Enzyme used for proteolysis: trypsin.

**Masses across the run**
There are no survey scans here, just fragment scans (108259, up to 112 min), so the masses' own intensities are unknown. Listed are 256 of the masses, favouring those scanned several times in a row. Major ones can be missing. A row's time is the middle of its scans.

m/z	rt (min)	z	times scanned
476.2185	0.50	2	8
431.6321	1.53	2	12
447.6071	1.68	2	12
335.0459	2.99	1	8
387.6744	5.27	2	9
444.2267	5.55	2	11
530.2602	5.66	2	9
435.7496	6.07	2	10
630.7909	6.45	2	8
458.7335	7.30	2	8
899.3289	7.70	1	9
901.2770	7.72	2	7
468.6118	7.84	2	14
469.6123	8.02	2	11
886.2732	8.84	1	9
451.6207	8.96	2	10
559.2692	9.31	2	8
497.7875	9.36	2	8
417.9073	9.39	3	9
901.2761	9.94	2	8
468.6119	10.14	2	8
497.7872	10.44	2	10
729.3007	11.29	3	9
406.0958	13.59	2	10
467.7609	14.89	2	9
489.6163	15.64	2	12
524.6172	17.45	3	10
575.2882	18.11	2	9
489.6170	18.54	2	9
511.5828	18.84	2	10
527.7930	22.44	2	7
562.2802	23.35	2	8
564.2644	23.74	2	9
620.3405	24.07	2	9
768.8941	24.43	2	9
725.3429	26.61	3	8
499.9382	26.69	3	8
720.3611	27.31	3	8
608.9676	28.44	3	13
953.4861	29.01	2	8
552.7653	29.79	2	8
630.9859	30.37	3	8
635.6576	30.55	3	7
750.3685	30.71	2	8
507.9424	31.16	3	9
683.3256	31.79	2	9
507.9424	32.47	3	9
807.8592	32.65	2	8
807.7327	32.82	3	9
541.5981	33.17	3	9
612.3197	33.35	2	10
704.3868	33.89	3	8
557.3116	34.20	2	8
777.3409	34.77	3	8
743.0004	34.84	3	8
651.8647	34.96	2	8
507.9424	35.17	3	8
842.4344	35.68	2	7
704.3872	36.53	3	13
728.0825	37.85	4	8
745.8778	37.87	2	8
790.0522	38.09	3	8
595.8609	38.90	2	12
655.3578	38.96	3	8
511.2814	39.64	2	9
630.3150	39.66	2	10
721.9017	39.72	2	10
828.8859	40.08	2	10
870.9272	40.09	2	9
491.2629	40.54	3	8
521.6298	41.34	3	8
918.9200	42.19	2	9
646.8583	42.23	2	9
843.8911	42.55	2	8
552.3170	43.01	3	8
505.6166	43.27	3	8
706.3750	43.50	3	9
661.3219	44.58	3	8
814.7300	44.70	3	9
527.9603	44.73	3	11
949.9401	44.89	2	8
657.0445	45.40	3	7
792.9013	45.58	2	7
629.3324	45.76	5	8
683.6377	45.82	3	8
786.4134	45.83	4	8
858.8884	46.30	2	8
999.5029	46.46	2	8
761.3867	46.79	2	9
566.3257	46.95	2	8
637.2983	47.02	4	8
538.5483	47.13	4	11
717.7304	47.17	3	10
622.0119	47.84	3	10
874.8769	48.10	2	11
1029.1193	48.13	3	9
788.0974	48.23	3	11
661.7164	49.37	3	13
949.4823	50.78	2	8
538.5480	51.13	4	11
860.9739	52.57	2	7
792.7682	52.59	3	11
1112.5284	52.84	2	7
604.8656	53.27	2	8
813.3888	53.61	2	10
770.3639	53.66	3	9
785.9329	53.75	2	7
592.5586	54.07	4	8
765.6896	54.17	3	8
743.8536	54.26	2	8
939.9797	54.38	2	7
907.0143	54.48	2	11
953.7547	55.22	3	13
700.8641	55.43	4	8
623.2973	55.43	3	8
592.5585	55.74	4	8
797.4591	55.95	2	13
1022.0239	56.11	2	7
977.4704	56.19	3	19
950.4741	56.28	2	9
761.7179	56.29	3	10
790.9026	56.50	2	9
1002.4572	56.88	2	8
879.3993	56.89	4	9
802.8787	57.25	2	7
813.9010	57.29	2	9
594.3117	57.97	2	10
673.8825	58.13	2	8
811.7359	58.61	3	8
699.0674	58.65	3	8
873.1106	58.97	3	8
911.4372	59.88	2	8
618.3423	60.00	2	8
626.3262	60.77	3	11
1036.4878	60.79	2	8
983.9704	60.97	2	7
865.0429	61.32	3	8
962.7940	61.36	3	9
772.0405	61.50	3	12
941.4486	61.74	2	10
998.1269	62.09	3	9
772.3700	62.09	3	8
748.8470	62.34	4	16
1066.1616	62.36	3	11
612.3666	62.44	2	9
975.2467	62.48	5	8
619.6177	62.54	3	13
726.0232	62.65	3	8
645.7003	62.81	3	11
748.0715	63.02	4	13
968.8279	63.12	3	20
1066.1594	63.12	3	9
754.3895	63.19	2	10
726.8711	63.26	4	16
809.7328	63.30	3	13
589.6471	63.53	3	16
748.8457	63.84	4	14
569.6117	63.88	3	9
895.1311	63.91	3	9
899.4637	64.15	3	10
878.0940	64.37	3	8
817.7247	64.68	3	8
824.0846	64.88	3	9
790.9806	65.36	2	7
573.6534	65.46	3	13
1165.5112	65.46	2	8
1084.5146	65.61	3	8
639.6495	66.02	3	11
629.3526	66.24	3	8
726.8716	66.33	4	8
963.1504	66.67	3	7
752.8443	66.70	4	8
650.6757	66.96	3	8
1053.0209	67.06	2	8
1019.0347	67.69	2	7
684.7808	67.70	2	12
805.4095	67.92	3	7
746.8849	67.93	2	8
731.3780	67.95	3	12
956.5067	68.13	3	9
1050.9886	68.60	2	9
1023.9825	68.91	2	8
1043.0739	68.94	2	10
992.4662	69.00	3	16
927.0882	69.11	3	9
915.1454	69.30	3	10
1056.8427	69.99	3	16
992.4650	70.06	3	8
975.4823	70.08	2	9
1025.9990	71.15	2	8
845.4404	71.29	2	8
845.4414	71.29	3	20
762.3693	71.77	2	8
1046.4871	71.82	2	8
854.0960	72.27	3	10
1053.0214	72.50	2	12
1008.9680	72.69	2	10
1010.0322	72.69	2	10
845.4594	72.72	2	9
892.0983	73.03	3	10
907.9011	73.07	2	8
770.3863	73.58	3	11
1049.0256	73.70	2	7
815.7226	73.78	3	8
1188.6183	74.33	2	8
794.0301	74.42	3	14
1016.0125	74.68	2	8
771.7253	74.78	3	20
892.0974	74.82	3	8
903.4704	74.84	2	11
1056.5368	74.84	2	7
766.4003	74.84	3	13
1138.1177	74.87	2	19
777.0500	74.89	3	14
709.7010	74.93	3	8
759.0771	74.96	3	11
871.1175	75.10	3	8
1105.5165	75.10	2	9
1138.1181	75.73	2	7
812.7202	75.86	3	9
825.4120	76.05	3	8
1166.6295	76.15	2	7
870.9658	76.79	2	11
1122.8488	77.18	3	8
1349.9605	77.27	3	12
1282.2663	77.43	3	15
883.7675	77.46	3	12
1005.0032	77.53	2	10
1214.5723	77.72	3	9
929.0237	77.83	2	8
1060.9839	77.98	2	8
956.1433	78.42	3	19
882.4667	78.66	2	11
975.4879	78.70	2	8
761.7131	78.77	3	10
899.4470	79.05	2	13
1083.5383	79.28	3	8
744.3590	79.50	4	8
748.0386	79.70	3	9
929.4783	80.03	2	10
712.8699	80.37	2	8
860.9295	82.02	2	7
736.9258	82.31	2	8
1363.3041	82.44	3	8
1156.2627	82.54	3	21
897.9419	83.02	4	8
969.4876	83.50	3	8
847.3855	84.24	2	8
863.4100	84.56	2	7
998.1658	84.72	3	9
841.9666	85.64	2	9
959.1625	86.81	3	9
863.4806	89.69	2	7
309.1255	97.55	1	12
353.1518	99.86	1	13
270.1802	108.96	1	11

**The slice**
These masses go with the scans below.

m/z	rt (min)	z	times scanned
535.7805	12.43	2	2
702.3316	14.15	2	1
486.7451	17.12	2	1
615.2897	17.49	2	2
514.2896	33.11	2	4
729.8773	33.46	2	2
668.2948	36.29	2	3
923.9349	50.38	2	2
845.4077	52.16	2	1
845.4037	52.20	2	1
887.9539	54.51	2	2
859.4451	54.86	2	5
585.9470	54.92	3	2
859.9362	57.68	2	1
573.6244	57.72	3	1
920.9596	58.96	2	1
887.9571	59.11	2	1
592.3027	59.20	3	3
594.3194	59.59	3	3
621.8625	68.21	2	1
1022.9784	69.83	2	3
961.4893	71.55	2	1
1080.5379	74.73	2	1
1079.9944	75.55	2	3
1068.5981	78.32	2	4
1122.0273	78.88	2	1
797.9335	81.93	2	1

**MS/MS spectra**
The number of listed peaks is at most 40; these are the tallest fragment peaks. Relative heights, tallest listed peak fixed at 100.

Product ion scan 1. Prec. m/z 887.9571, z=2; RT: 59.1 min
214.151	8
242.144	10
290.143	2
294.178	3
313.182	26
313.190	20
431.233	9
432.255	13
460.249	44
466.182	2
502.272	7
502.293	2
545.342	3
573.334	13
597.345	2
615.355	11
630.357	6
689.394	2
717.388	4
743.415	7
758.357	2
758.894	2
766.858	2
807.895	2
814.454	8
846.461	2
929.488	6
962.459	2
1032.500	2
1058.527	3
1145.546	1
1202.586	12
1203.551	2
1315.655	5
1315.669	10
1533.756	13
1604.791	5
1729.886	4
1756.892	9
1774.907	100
Assignment: (+57.02)-LAAFLGSEDAQLAHFK 0.90
Labelled peaks: 214.151 = a2+; 242.144 = b2+; 294.178 = y2+; 313.182 = AQL internal; 313.190 = b3+; 431.233 = y3+; 432.255 = a4+; 460.249 = b4+; 502.272 = y4+; 545.342 = a5+; 573.334 = b5+; 615.355 = y5+; 630.357 = b6+; 689.394 = a7+; 717.388 = b7+; 743.415 = y6+; 814.454 = y7+; 929.488 = y8+; 1032.500 = b10+; 1058.527 = y9+; 1145.546 = y10+; 1202.586 = y11+; 1315.669 = y12+; 1533.756 = y14+; 1604.791 = y15+; 1774.907 = precursor+

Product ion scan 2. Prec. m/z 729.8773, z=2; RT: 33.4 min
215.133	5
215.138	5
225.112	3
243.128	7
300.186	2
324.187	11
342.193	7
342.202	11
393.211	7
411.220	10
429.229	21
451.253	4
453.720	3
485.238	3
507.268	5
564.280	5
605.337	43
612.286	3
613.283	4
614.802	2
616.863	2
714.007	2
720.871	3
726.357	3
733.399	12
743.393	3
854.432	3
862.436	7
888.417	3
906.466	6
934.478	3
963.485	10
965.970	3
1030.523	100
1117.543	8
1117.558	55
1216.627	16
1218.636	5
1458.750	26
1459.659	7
Assignment: EIVSPAEQPGYIR 0.99
Labelled peaks: 215.138 = a2+; 243.128 = b2+; 324.187 = b3-H2O+; 342.202 = b3+; 411.220 = b4-H2O+; 429.229 = b4+; 605.337 = y5+; 720.871 = precursor-H2O++; 726.357 = b7+; 733.399 = y6+; 854.432 = b8+; 862.436 = y7+; 1030.523 = y9+; 1117.558 = y10+; 1216.627 = y11+; 1458.750 = precursor+

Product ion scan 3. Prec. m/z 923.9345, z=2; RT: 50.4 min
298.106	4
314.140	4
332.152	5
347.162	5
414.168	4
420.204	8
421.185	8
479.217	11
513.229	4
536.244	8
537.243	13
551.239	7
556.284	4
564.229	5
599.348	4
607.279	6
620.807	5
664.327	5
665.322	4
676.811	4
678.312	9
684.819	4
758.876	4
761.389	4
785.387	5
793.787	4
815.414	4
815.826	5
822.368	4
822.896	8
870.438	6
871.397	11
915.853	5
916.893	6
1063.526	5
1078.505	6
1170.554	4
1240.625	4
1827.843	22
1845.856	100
Assignment: FSEEAIGHNALAAGFQGQ 0.90
Labelled peaks: 332.152 = y3+; 479.217 = y4+; 536.244 = y5+; 564.229 = b5+; 607.279 = y6+; 620.807 = b12++; 678.312 = y7+; 684.819 = b14++; 871.397 = b8+; 1170.554 = y12+

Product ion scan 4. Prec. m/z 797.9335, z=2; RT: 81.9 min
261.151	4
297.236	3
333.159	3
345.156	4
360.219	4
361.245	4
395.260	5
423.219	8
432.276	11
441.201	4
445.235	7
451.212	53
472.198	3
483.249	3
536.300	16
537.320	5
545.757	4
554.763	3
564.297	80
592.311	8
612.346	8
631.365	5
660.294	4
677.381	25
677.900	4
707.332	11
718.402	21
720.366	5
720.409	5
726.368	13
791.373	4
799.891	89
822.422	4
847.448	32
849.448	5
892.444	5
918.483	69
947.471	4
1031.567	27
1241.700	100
Assignment: (-17.03)-QELPLLAESAQATLK 0.99
Labelled peaks: 361.245 = y3+; 395.260 = PLLA internal; 423.219 = a4+; 432.276 = y4+; 451.212 = b4+; 536.300 = a5+; 564.297 = b5+; 612.346 = y12-H2O++; 631.365 = y6+; 677.381 = b6+; 677.900 = y13++; 718.402 = y7+; 847.448 = y8+; 918.483 = y9+; 947.471 = b9-NH3+; 1031.567 = y10+; 1241.700 = y12+

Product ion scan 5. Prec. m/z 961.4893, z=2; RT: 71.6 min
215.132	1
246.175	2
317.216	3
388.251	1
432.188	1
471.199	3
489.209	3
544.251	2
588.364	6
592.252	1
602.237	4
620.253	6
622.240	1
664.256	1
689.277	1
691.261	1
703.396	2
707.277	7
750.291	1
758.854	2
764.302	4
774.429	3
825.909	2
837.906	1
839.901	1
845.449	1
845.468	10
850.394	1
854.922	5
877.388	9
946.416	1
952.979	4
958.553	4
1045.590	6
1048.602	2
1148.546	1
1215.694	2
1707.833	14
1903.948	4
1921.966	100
Assignment: TLGC(+57.02)GMSGLSIAADSLAAVK 0.99
Labelled peaks: 317.216 = y3+; 388.251 = y4+; 432.188 = b4+; 471.199 = b5-H2O+; 489.209 = b5+; 588.364 = y6+; 592.252 = a6+; 602.237 = b6-H2O+; 620.253 = b6+; 689.277 = b7-H2O+; 703.396 = y7+; 707.277 = b7+; 764.302 = b8+; 774.429 = y8+; 825.909 = y17++; 845.468 = y9+; 877.388 = b9+; 946.416 = b10-H2O+; 952.979 = precursor-NH3++; 958.553 = y10+; 1045.590 = y11+; 1148.546 = b12+; 1215.694 = y13+; 1707.833 = y18+; 1921.966 = precursor+

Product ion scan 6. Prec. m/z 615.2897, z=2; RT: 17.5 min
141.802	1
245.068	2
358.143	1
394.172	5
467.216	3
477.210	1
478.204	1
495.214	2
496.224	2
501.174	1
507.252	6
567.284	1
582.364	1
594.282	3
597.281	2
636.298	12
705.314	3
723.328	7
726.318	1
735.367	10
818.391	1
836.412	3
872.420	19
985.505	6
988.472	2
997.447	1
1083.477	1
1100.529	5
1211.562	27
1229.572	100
Assignment: EDIHVEIC(+57.02)SK 0.99
Labelled peaks: 394.172 = y3+; 477.210 = b4-H2O+; 495.214 = b4+; 507.252 = y4+; 594.282 = b5+; 636.298 = y5+; 705.314 = b6-H2O+; 723.328 = b6+; 735.367 = y6+; 818.391 = b7-H2O+; 836.412 = b7+; 872.420 = y7+; 985.505 = y8+; 1083.477 = b9+; 1100.529 = y9+; 1229.572 = precursor+

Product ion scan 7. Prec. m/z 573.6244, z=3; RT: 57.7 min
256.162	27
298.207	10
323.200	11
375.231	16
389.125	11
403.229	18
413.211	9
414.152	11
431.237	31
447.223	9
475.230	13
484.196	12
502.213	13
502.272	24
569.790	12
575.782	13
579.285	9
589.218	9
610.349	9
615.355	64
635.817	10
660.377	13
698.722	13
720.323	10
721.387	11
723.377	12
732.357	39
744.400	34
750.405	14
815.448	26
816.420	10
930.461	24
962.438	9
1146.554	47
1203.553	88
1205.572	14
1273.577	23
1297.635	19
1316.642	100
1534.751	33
Relative to scan 1, the neutral mass is about 56.05 Da lighter. The peaks in common include that scan's y3+, y4+ and y5+. Moved by the same mass: scan 1's y11+ to 1146.554 (y10+ here).
Assignment: LAAFLGSEDAQ(+0.98)LAHFK 0.99
Labelled peaks: 256.162 = b3+; 389.125 = GSED internal; 403.229 = b4+; 431.237 = y3+; 502.272 = y4+; 615.355 = y5+; 660.377 = b7+; 732.357 = y13++; 744.400 = y6+; 815.448 = y7+; 930.461 = y8+; 1146.554 = y10+; 1203.553 = y11+; 1316.642 = y12+; 1534.751 = y14+

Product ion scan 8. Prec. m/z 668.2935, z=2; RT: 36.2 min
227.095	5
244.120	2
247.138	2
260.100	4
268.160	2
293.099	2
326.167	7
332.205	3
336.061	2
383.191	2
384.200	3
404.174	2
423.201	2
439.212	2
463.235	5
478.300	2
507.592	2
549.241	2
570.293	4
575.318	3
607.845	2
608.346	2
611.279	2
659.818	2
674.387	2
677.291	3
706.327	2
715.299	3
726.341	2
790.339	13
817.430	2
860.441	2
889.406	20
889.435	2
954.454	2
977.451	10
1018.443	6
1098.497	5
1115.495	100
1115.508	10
Assignment: GYPEVGMYYEK 0.99
Labelled peaks: 326.167 = PEV internal; 383.191 = PEVG internal; 439.212 = y3+; 549.241 = y9-H2O++; 677.291 = PEVGMY internal; 715.299 = y5-H2O+; 790.339 = y6+; 889.406 = y7+; 1018.443 = y8+; 1098.497 = y9-NH3+; 1115.508 = y9+

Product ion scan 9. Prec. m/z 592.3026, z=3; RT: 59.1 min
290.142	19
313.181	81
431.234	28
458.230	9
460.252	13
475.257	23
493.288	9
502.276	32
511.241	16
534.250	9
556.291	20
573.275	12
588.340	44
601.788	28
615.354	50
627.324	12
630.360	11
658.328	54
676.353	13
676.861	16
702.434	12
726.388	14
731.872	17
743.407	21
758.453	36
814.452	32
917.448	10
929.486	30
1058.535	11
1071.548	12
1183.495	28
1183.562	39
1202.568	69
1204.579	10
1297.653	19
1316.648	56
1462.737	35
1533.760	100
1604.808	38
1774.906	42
The same neutral mass as scan 1, in a different charge state and at about the same time. Shared peaks include scan 1's y5+, y6+, y7+, y8+, y9+, y11+, y14+ and y15+.
Assignment: (+57.02)-LAAFLGSEDAQLAHFK 0.85
Labelled peaks: 313.181 = b3+; 431.234 = y3+; 460.252 = b4+; 502.276 = y4+; 573.275 = y10++; 601.788 = y11++; 615.354 = y5+; 630.360 = b6+; 658.328 = y12++; 726.388 = y6-NH3+; 731.872 = y13++; 743.407 = y6+; 814.452 = y7+; 929.486 = y8+; 1058.535 = y9+; 1202.568 = y11+; 1297.653 = y12-H2O+; 1462.737 = y13+; 1533.760 = y14+; 1604.808 = y15+; 1774.906 = precursor+

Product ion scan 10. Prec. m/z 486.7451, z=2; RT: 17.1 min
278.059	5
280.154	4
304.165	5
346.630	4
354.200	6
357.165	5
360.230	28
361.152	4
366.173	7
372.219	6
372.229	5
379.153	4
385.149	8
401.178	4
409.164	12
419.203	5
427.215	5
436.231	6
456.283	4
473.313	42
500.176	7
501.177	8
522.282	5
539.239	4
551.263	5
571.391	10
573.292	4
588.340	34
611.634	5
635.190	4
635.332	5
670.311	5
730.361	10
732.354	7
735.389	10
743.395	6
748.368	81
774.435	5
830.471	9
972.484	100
Assignment: (-17.03)-QLC(+57.02)DIGKR 0.99
Labelled peaks: 360.230 = y3+; 366.173 = y6-NH3++; 385.149 = b3+; 456.283 = y4-NH3+; 473.313 = y4+; 500.176 = b4+; 588.340 = y5+; 730.361 = y6-H2O+; 748.368 = y6+; 972.484 = precursor+

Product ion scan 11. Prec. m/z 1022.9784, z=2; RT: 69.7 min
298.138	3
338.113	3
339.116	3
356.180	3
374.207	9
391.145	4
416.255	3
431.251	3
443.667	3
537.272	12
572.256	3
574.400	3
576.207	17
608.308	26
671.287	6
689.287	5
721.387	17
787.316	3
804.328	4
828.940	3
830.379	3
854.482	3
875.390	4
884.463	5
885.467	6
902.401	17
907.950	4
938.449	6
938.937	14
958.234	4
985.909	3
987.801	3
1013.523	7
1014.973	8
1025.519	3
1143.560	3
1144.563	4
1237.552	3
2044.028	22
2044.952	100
Assignment: AC(+57.02)TQDLNVMQYIAYAQR 0.90
Labelled peaks: 374.207 = y3+; 537.272 = y4+; 576.207 = b5+; 608.308 = y5+; 671.287 = b6-H2O+; 689.287 = b6+; 721.387 = y6+; 884.463 = y7+; 902.401 = b8+; 1143.560 = y9+; 1144.563 = y9+ isotope; 2044.952 = precursor+

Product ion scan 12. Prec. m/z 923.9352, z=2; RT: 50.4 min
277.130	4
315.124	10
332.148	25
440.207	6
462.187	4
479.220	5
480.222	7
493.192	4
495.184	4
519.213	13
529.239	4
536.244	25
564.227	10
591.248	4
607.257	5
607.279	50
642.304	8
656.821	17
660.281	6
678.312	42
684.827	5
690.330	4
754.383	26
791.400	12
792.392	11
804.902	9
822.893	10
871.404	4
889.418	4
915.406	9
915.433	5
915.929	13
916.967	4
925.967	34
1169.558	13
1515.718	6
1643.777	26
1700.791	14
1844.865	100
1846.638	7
Same precursor as scan 3 and at about the same time. Shared peaks include that scan's b5+, b8+, b14++, y4+, y5+, y6+ and y7+.
Assignment: FSEEAIGHNALAAGFQGQ 0.99
Labelled peaks: 315.124 = y3-NH3+; 479.220 = y4+; 493.192 = b4+; 519.213 = y5-NH3+; 536.244 = y5+; 564.227 = b5+; 607.279 = y6+; 678.312 = y7+; 684.827 = b14++; 791.400 = y8+; 871.404 = b8+; 915.433 = precursor-NH3++; 1169.558 = b11+; 1515.718 = b15+; 1643.777 = b16+; 1700.791 = b17+

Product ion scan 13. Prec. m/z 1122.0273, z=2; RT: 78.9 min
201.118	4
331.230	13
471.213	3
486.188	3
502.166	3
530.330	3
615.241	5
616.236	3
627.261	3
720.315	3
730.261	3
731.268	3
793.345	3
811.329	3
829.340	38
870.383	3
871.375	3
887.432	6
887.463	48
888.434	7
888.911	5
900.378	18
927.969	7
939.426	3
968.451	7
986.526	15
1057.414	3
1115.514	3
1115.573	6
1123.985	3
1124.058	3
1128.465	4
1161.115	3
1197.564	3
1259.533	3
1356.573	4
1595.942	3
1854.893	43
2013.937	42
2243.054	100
Assignment: DIC(+57.02)PEDVADLEVPEMQAIAK 0.99
Labelled peaks: 331.230 = y3+; 530.330 = y5+; 615.241 = b5+; 627.261 = PEDVAD internal; 730.261 = b6+; 811.329 = b7-H2O+; 829.340 = b7+; 887.463 = y8+; 900.378 = b8+; 927.969 = y17++; 986.526 = y9+; 1115.573 = y10+; 1356.573 = b12+; 1854.893 = y17+; 2243.054 = precursor+

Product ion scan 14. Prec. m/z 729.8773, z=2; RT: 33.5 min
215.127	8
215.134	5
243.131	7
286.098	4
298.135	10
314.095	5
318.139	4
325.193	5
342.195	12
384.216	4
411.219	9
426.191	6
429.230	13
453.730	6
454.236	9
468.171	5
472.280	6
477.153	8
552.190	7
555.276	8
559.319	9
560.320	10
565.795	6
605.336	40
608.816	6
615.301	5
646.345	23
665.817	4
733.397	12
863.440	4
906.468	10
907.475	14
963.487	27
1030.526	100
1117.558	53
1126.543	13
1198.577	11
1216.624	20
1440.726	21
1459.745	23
Same precursor as scan 2 and at about the same time. Shared peaks include scan 2's b2+, b4+, y5+, y6+, y9+, y10+ and y11+.
Assignment: EIVSPAEQPGYIR 0.90
Labelled peaks: 215.134 = a2+; 243.131 = b2+; 298.135 = PAE internal; 411.219 = b4-H2O+; 429.230 = b4+; 605.336 = y5+; 608.816 = y11++; 733.397 = y6+; 1030.526 = y9+; 1117.558 = y10+; 1216.624 = y11+
Probably mixed in: DDTYGPYSSPSLR [z=2] - 552.190 = b5+; 559.319 = y5+; 646.345 = y6+; 906.468 = y8+; 963.487 = y9+; 1126.543 = y10+

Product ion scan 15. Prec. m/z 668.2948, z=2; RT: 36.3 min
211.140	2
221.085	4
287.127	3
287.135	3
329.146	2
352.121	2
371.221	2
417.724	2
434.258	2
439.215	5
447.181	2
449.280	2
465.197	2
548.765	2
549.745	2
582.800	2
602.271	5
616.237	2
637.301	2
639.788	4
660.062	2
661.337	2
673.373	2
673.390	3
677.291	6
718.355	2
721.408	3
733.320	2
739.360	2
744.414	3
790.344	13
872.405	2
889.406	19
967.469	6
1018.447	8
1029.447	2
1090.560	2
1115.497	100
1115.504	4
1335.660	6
The same precursor as scan 8 and at about the same time. Shared peaks include scan 8's y3+, y6+, y7+, y8+ and y9+.
Assignment: GYPEVGMYYEK 0.99
Labelled peaks: 439.215 = y3+; 447.181 = b4+; 549.745 = y9-NH3++; 602.271 = y4+; 639.788 = y10++; 677.291 = PEVGMY internal; 733.320 = y5+; 790.344 = y6+; 889.406 = y7+; 1018.447 = y8+; 1115.504 = y9+

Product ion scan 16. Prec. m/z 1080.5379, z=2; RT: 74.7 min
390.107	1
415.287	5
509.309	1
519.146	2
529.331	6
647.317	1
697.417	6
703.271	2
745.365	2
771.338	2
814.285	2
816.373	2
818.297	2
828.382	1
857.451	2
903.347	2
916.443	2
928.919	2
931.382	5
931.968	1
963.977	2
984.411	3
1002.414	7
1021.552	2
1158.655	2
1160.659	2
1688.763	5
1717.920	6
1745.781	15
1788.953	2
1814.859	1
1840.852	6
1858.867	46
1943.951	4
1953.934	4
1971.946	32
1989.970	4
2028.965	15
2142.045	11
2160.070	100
Assignment: AVEEC(+57.02)NDLAPLHNPANLIGI 0.99
Labelled peaks: 390.107 = C(+57.02)ND internal; 415.287 = y4+; 509.309 = PANLI internal; 519.146 = EC(+57.02)ND internal; 529.331 = y5+; 697.417 = y7+; 703.271 = b6+; 816.373 = b15++; 818.297 = b7+; 931.382 = b8+; 984.411 = b9-H2O+; 1002.414 = b9+; 1158.655 = y11+; 1745.781 = b16+; 1840.852 = b17-H2O+; 1858.867 = b17+; 1943.951 = a18+; 1953.934 = b18-H2O+; 1971.946 = b18+; 1989.970 = y18+; 2028.965 = b19+; 2160.070 = precursor+

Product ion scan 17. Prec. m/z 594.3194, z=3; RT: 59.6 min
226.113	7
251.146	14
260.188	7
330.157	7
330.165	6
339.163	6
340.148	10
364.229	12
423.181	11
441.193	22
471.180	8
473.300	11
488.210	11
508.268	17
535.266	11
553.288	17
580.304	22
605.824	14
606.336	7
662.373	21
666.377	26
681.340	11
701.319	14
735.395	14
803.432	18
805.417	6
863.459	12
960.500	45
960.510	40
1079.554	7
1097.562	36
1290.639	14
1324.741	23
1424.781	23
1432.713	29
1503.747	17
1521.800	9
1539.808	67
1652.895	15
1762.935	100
Assignment: no reliable match

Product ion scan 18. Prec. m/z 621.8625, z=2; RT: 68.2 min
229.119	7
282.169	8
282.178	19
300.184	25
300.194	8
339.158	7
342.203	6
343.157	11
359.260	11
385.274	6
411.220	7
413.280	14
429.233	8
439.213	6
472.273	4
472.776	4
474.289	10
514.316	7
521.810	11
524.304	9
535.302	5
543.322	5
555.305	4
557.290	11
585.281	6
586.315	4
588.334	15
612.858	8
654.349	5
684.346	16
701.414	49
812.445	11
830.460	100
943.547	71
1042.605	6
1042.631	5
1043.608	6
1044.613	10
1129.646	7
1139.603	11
Assignment: LSVLELNDLVK 0.99
Labelled peaks: 229.119 = DL internal; 282.178 = b3-H2O+; 300.194 = b3+; 342.203 = y6-H2O++; 359.260 = y3+; 413.280 = b4+; 429.233 = SVLE internal; 472.273 = y8++; 472.776 = y8++ isotope; 474.289 = y4+; 521.810 = y9++; 524.304 = b5-H2O+; 588.334 = y5+; 612.858 = precursor-H2O++; 701.414 = y6+; 812.445 = y7-H2O+; 830.460 = y7+; 943.547 = y8+; 1042.605 = y9+; 1043.608 = y9+ isotope; 1129.646 = y10+

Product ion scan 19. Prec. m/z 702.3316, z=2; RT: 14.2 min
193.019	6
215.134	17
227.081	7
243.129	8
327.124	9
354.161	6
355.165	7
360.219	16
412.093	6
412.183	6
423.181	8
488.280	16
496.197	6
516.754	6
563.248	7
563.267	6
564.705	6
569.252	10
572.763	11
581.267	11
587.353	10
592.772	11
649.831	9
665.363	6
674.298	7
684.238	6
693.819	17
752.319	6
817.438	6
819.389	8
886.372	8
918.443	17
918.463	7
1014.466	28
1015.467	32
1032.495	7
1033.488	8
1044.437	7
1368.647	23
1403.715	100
Assignment: ELENTDDVQAAAK 0.99
Labelled peaks: 215.134 = a2+; 243.129 = b2+; 354.161 = b3-H2O+; 360.219 = y4+; 488.280 = y5+; 516.754 = y10++; 569.252 = b5-H2O+; 572.763 = y11-NH3++; 581.267 = y11++; 587.353 = y6+; 693.819 = precursor-NH3++; 918.443 = y9+; 1014.466 = y10-H2O+; 1015.467 = y10-NH3+; 1032.495 = y10+; 1044.437 = b9+

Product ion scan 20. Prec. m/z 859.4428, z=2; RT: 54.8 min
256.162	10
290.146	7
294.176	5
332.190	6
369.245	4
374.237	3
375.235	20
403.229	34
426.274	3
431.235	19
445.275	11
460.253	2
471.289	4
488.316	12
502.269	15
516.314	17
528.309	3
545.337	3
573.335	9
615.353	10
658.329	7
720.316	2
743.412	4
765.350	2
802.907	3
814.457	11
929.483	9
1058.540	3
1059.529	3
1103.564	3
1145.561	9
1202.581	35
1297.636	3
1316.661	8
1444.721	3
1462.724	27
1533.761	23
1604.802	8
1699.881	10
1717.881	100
Compared with scan 9, this peptide measures about 57.01 Da lighter. The peaks in common include scan 9's y7+, y8+, y9+, y11+, y12++, y13+, y14+ and y15+. Moved by the same mass: that scan's b3+ to 256.162, b4+ to 403.229, b6+ to 573.335.
Assignment: LAAFLGSEDAQLAHFK 0.99
Labelled peaks: 256.162 = b3+; 290.146 = AAF internal; 294.176 = y2+; 375.235 = a4+; 403.229 = b4+; 431.235 = y3+; 488.316 = a5+; 502.269 = y4+; 516.314 = b5+; 545.337 = a6+; 573.335 = b6+; 615.353 = y5+; 658.329 = y12++; 743.412 = y6+; 802.907 = y15++; 814.457 = y7+; 929.483 = y8+; 1058.540 = y9+; 1145.561 = y10+; 1202.581 = y11+; 1297.636 = y12-H2O+; 1444.721 = y13-H2O+; 1462.724 = y13+; 1533.761 = y14+; 1604.802 = y15+; 1717.881 = precursor+

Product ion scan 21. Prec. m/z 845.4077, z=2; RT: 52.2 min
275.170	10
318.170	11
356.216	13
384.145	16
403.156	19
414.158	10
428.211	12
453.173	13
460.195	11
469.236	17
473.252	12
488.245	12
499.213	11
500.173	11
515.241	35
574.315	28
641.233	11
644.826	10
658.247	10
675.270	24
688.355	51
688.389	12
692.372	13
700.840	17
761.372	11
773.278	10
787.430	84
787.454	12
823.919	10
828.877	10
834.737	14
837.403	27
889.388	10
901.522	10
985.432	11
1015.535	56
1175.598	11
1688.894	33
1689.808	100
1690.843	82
Assignment: GNTELC(+57.02)DIVNADLQK 0.99
Labelled peaks: 275.170 = y2+; 384.145 = b4-H2O+; 428.211 = ADLQ internal; 515.241 = b5+; 574.315 = y5+; 644.826 = y11++; 658.247 = b6-NH3+; 675.270 = b6+; 688.355 = y6+; 700.840 = y12-NH3++; 773.278 = b7-NH3+; 787.430 = y7+; 1015.535 = y9+

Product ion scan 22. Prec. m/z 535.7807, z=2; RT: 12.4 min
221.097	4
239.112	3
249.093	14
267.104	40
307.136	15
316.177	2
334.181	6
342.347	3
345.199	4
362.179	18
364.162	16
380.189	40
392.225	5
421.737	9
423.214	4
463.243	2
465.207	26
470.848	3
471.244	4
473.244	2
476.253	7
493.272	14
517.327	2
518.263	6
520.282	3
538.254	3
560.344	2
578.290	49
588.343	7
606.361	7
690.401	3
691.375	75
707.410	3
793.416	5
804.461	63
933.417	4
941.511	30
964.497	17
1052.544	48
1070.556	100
Assignment: EHLLLTGC(+57.02)K 0.99
Labelled peaks: 239.112 = a2+; 249.093 = b2-H2O+; 267.104 = b2+; 307.136 = y2+; 345.199 = b6-H2O++; 362.179 = b3-H2O+; 364.162 = y3+; 380.189 = b3+; 465.207 = y4+; 493.272 = b4+; 578.290 = y5+; 588.343 = b5-H2O+; 606.361 = b5+; 691.375 = y6+; 707.410 = b6+; 804.461 = y7+; 941.511 = y8+; 1070.556 = precursor+

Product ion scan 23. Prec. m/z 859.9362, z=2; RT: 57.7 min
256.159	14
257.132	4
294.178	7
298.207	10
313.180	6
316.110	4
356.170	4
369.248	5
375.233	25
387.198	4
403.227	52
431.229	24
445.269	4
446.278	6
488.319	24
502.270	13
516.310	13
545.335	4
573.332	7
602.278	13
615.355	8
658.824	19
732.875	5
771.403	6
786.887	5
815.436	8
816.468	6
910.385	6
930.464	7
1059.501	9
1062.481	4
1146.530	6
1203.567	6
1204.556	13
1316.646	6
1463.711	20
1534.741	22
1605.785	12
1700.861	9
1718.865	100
The same neutral mass as scan 7, in a different charge state and at about the same time. The peaks in common include that scan's y4+, y5+, y7+, y8+, y10+, y11+, y12+ and y14+.
Assignment: LAAFLGSEDAQ(+0.98)LAHFK 0.98
Labelled peaks: 256.159 = b3+; 294.178 = y2+; 316.110 = EDA internal; 356.170 = AHF internal; 375.233 = a4+; 403.227 = b4+; 431.229 = y3+; 488.319 = a5+; 502.270 = y4+; 516.310 = b5+; 573.332 = b6+; 602.278 = y11++; 615.355 = y5+; 658.824 = y12++; 771.403 = b8-H2O+; 786.887 = b15++; 815.436 = y7+; 930.464 = y8+; 1059.501 = y9+; 1146.530 = y10+; 1203.567 = y11+; 1316.646 = y12+; 1463.711 = y13+; 1534.741 = y14+; 1605.785 = y15+; 1718.865 = precursor+

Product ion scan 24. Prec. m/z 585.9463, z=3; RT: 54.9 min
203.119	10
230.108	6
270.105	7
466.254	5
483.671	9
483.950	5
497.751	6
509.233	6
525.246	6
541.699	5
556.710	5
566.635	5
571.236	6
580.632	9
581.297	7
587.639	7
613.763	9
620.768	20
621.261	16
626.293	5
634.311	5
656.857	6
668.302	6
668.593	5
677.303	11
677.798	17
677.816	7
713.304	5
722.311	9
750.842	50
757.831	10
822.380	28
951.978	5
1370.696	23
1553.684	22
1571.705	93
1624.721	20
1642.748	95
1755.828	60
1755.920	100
Assignment: LAAFLGSEDAQLAHFK and a calcium ion in place of two protons (+37.947 Da), position not fixed by the fragments 0.40
Labelled peaks: 620.768 = y11++; 668.302 = y12-H2O++; 677.303 = y12++; 677.798 = y12++ isotope; 750.842 = y13++; 1553.684 = y14-H2O+; 1571.705 = y14+; 1624.721 = y15-H2O+; 1642.748 = y15+; 1755.828 = precursor+

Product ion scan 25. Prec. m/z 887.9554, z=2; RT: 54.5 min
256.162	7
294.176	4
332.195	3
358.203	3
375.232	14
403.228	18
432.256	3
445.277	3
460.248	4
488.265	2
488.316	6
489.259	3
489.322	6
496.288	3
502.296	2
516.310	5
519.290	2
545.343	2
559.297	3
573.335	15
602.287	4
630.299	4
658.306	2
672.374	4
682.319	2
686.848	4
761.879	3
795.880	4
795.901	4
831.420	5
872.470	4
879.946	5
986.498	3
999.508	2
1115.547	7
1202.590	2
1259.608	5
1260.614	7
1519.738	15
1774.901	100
Compared with scan 20, this peptide measures about 57.03 Da heavier. The peaks in common include scan 20's b3+, b4+, b5+, b6+ and y2+. Shifted by that mass: that scan's y3+ to 488.265, y4+ to 559.297, y5+ to 672.374, y8+ to 986.498, y9+ to 1115.547.
Assignment: LAAFLGSEDAQLAH(+57.02)FK 0.90
Labelled peaks: 256.162 = b3+; 294.176 = y2+; 332.195 = AFL internal; 403.228 = b4+; 488.265 = y3+; 488.316 = a5+; 516.310 = b5+; 545.343 = a6+; 559.297 = y4+; 573.335 = b6+; 630.299 = y11++; 672.374 = y5+; 686.848 = y12++; 795.901 = y14++; 831.420 = y15++; 986.498 = y8+; 1115.547 = y9+; 1202.590 = y10+; 1259.608 = y11+; 1260.614 = y11+ isotope; 1519.738 = y13+; 1774.901 = precursor+

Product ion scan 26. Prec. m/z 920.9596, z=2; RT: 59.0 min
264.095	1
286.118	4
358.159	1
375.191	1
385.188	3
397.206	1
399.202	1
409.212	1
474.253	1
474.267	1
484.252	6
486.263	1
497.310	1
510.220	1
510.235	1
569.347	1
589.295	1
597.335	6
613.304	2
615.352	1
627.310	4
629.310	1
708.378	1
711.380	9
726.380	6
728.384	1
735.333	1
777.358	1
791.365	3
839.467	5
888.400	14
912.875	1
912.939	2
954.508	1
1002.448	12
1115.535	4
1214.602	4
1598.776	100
Assignment: EIPGMVVINPSDDVEAR 0.99
Labelled peaks: 385.188 = PGMV internal; 397.206 = b4+; 399.202 = IPGM internal; 474.267 = y4+; 510.235 = b5-H2O+; 589.295 = y5+; 627.310 = b6+; 708.378 = b7-H2O+; 726.380 = b7+; 791.365 = y7+; 839.467 = b8+; 888.400 = y8+; 1002.448 = y9+; 1115.535 = y10+; 1214.602 = y11+; 1598.776 = y15+

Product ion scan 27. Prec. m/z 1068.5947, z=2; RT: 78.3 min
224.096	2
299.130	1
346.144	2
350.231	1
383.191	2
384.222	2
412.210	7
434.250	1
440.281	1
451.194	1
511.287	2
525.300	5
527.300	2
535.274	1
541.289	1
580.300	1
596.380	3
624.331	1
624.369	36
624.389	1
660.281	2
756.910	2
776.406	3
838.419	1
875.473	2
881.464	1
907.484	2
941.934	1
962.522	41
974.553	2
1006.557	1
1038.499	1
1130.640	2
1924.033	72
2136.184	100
Assignment: IVPSGGLPADVGVVVDNISTVK 0.90
Labelled peaks: 383.191 = PADV internal; 511.287 = b6+; 624.369 = b7+; 756.910 = y15++; 776.406 = y7+; 875.473 = y8+; 907.484 = b10+; 962.522 = y20++; 974.553 = y9+; 1006.557 = b11+; 1130.640 = y11+; 1924.033 = y20+; 2136.184 = precursor+

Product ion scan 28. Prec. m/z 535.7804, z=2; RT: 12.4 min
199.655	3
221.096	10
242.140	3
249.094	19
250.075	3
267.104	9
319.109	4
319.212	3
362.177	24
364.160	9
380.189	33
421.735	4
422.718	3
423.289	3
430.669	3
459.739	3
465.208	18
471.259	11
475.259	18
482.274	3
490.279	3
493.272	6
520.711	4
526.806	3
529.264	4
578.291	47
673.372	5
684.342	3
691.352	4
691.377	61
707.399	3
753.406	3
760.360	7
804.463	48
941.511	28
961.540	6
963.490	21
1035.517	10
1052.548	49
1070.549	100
The same precursor as scan 22 and at about the same time. Shared peaks include that scan's b4+, b6+, y3+, y4+, y5+, y6+, y7+ and y8+.
Assignment: EHLLLTGC(+57.02)K 0.99
Labelled peaks: 249.094 = b2-H2O+; 267.104 = b2+; 362.177 = b3-H2O+; 364.160 = y3+; 380.189 = b3+; 465.208 = y4+; 471.259 = y8++; 475.259 = b4-H2O+; 493.272 = b4+; 578.291 = y5+; 673.372 = y6-H2O+; 691.377 = y6+; 707.399 = b6+; 804.463 = y7+; 941.511 = y8+; 1070.549 = precursor+

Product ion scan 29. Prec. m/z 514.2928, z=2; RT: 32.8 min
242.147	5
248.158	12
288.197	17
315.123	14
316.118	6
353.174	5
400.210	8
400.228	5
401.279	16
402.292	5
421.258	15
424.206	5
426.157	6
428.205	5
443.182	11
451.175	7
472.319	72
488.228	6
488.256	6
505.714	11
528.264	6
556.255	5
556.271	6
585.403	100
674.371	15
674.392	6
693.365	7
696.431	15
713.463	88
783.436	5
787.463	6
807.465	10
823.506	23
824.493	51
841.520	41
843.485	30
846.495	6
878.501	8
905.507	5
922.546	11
Assignment: DAQQLAIIR 0.99
Labelled peaks: 242.147 = QL internal; 288.197 = y2+; 315.123 = b3+; 401.279 = y3+; 421.258 = y7++; 426.157 = b4-NH3+; 443.182 = b4+; 472.319 = y4+; 556.271 = b5+; 585.403 = y5+; 696.431 = y6-NH3+; 713.463 = y6+; 824.493 = y7-NH3+; 841.520 = y7+

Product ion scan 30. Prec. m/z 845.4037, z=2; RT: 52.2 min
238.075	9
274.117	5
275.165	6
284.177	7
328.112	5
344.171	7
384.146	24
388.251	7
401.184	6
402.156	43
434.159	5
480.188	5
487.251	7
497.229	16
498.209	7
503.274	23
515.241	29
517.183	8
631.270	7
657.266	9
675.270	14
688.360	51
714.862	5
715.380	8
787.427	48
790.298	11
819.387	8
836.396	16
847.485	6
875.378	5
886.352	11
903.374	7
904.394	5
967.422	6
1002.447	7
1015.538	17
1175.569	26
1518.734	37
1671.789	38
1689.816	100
The same precursor as scan 21 and at about the same time. The peaks in common include that scan's b5+, b6+, y2+, y6+, y7+ and y9+.
Assignment: GNTELC(+57.02)DIVNADLQK 0.99
Labelled peaks: 275.165 = y2+; 384.146 = b4-H2O+; 388.251 = y3+; 402.156 = b4+; 497.229 = b5-H2O+; 498.209 = b5-NH3+; 503.274 = y4+; 515.241 = b5+; 657.266 = b6-H2O+; 675.270 = b6+; 688.360 = y6+; 787.427 = y7+; 790.298 = b7+; 836.396 = precursor-H2O++; 886.352 = b8-NH3+; 903.374 = b8+; 1002.447 = b9+; 1015.538 = y9+; 1175.569 = y10+; 1518.734 = y13+

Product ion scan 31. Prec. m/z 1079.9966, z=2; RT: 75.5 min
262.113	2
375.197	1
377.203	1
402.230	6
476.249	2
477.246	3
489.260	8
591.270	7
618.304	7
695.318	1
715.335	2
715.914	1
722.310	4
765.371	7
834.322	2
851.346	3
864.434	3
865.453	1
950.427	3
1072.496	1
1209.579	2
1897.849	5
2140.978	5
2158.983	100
Assignment: not identified

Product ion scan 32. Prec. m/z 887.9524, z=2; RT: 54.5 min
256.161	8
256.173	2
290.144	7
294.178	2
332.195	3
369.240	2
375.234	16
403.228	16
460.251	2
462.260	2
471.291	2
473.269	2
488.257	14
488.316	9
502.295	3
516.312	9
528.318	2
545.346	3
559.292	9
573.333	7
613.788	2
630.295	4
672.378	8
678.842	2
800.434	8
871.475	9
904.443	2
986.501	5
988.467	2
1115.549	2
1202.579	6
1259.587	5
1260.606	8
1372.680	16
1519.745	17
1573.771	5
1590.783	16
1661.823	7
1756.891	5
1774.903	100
The same precursor as scan 25 and at about the same time. Shared peaks include that scan's y4+, y5+, y8+, y9+, y10+, y11+, y11++ and y13+.
Assignment: LAAFLGSEDAQLAH(+57.02)FK 0.90
Labelled peaks: 256.161 = b3+; 294.178 = y2+; 332.195 = AFL internal; 375.234 = a4+; 403.228 = b4+; 488.257 = y3+; 488.316 = a5+; 516.312 = b5+; 559.292 = y4+; 573.333 = b6+; 630.295 = y11++; 672.378 = y5+; 800.434 = y6+; 871.475 = y7+; 904.443 = b9+; 986.501 = y8+; 1115.549 = y9+; 1202.579 = y10+; 1259.587 = y11+; 1372.680 = y12+; 1519.745 = y13+; 1573.771 = y14-NH3+; 1590.783 = y14+; 1661.823 = y15+; 1774.903 = precursor+

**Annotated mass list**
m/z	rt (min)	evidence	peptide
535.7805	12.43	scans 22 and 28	EHLLLTGC(+57.02)K
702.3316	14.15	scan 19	ELENTDDVQAAAK
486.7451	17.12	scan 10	(-17.03)-QLC(+57.02)DIGKR
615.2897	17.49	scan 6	EDIHVEIC(+57.02)SK
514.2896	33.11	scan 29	DAQQLAIIR
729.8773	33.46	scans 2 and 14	EIVSPAEQPGYIR
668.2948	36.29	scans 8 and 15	GYPEVGMYYEK
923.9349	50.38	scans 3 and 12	FSEEAIGHNALAAGFQGQ
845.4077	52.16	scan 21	GNTELC(+57.02)DIVNADLQK
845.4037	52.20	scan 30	GNTELC(+57.02)DIVNADLQK
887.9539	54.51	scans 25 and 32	LAAFLGSEDAQLAH(+57.02)FK
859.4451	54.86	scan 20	LAAFLGSEDAQLAHFK
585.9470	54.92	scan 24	LAAFLGSEDAQLAHFK + a calcium ion in place of two protons (+37.947 Da) (site open) (only a guess)
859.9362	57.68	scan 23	LAAFLGSEDAQ(+0.98)LAHFK
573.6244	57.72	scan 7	LAAFLGSEDAQ(+0.98)LAHFK
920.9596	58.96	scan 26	EIPGMVVINPSDDVEAR
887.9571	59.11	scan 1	(+57.02)-LAAFLGSEDAQLAHFK
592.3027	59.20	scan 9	(+57.02)-LAAFLGSEDAQLAHFK
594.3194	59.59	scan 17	not assigned
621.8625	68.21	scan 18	LSVLELNDLVK
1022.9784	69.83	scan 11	AC(+57.02)TQDLNVMQYIAYAQR
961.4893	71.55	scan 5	TLGC(+57.02)GMSGLSIAADSLAAVK
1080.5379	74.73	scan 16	AVEEC(+57.02)NDLAPLHNPANLIGI
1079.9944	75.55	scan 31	not assigned
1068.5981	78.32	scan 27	IVPSGGLPADVGVVVDNISTVK
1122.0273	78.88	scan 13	DIC(+57.02)PEDVADLEVPEMQAIAK
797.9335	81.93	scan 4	(-17.03)-QELPLLAESAQATLK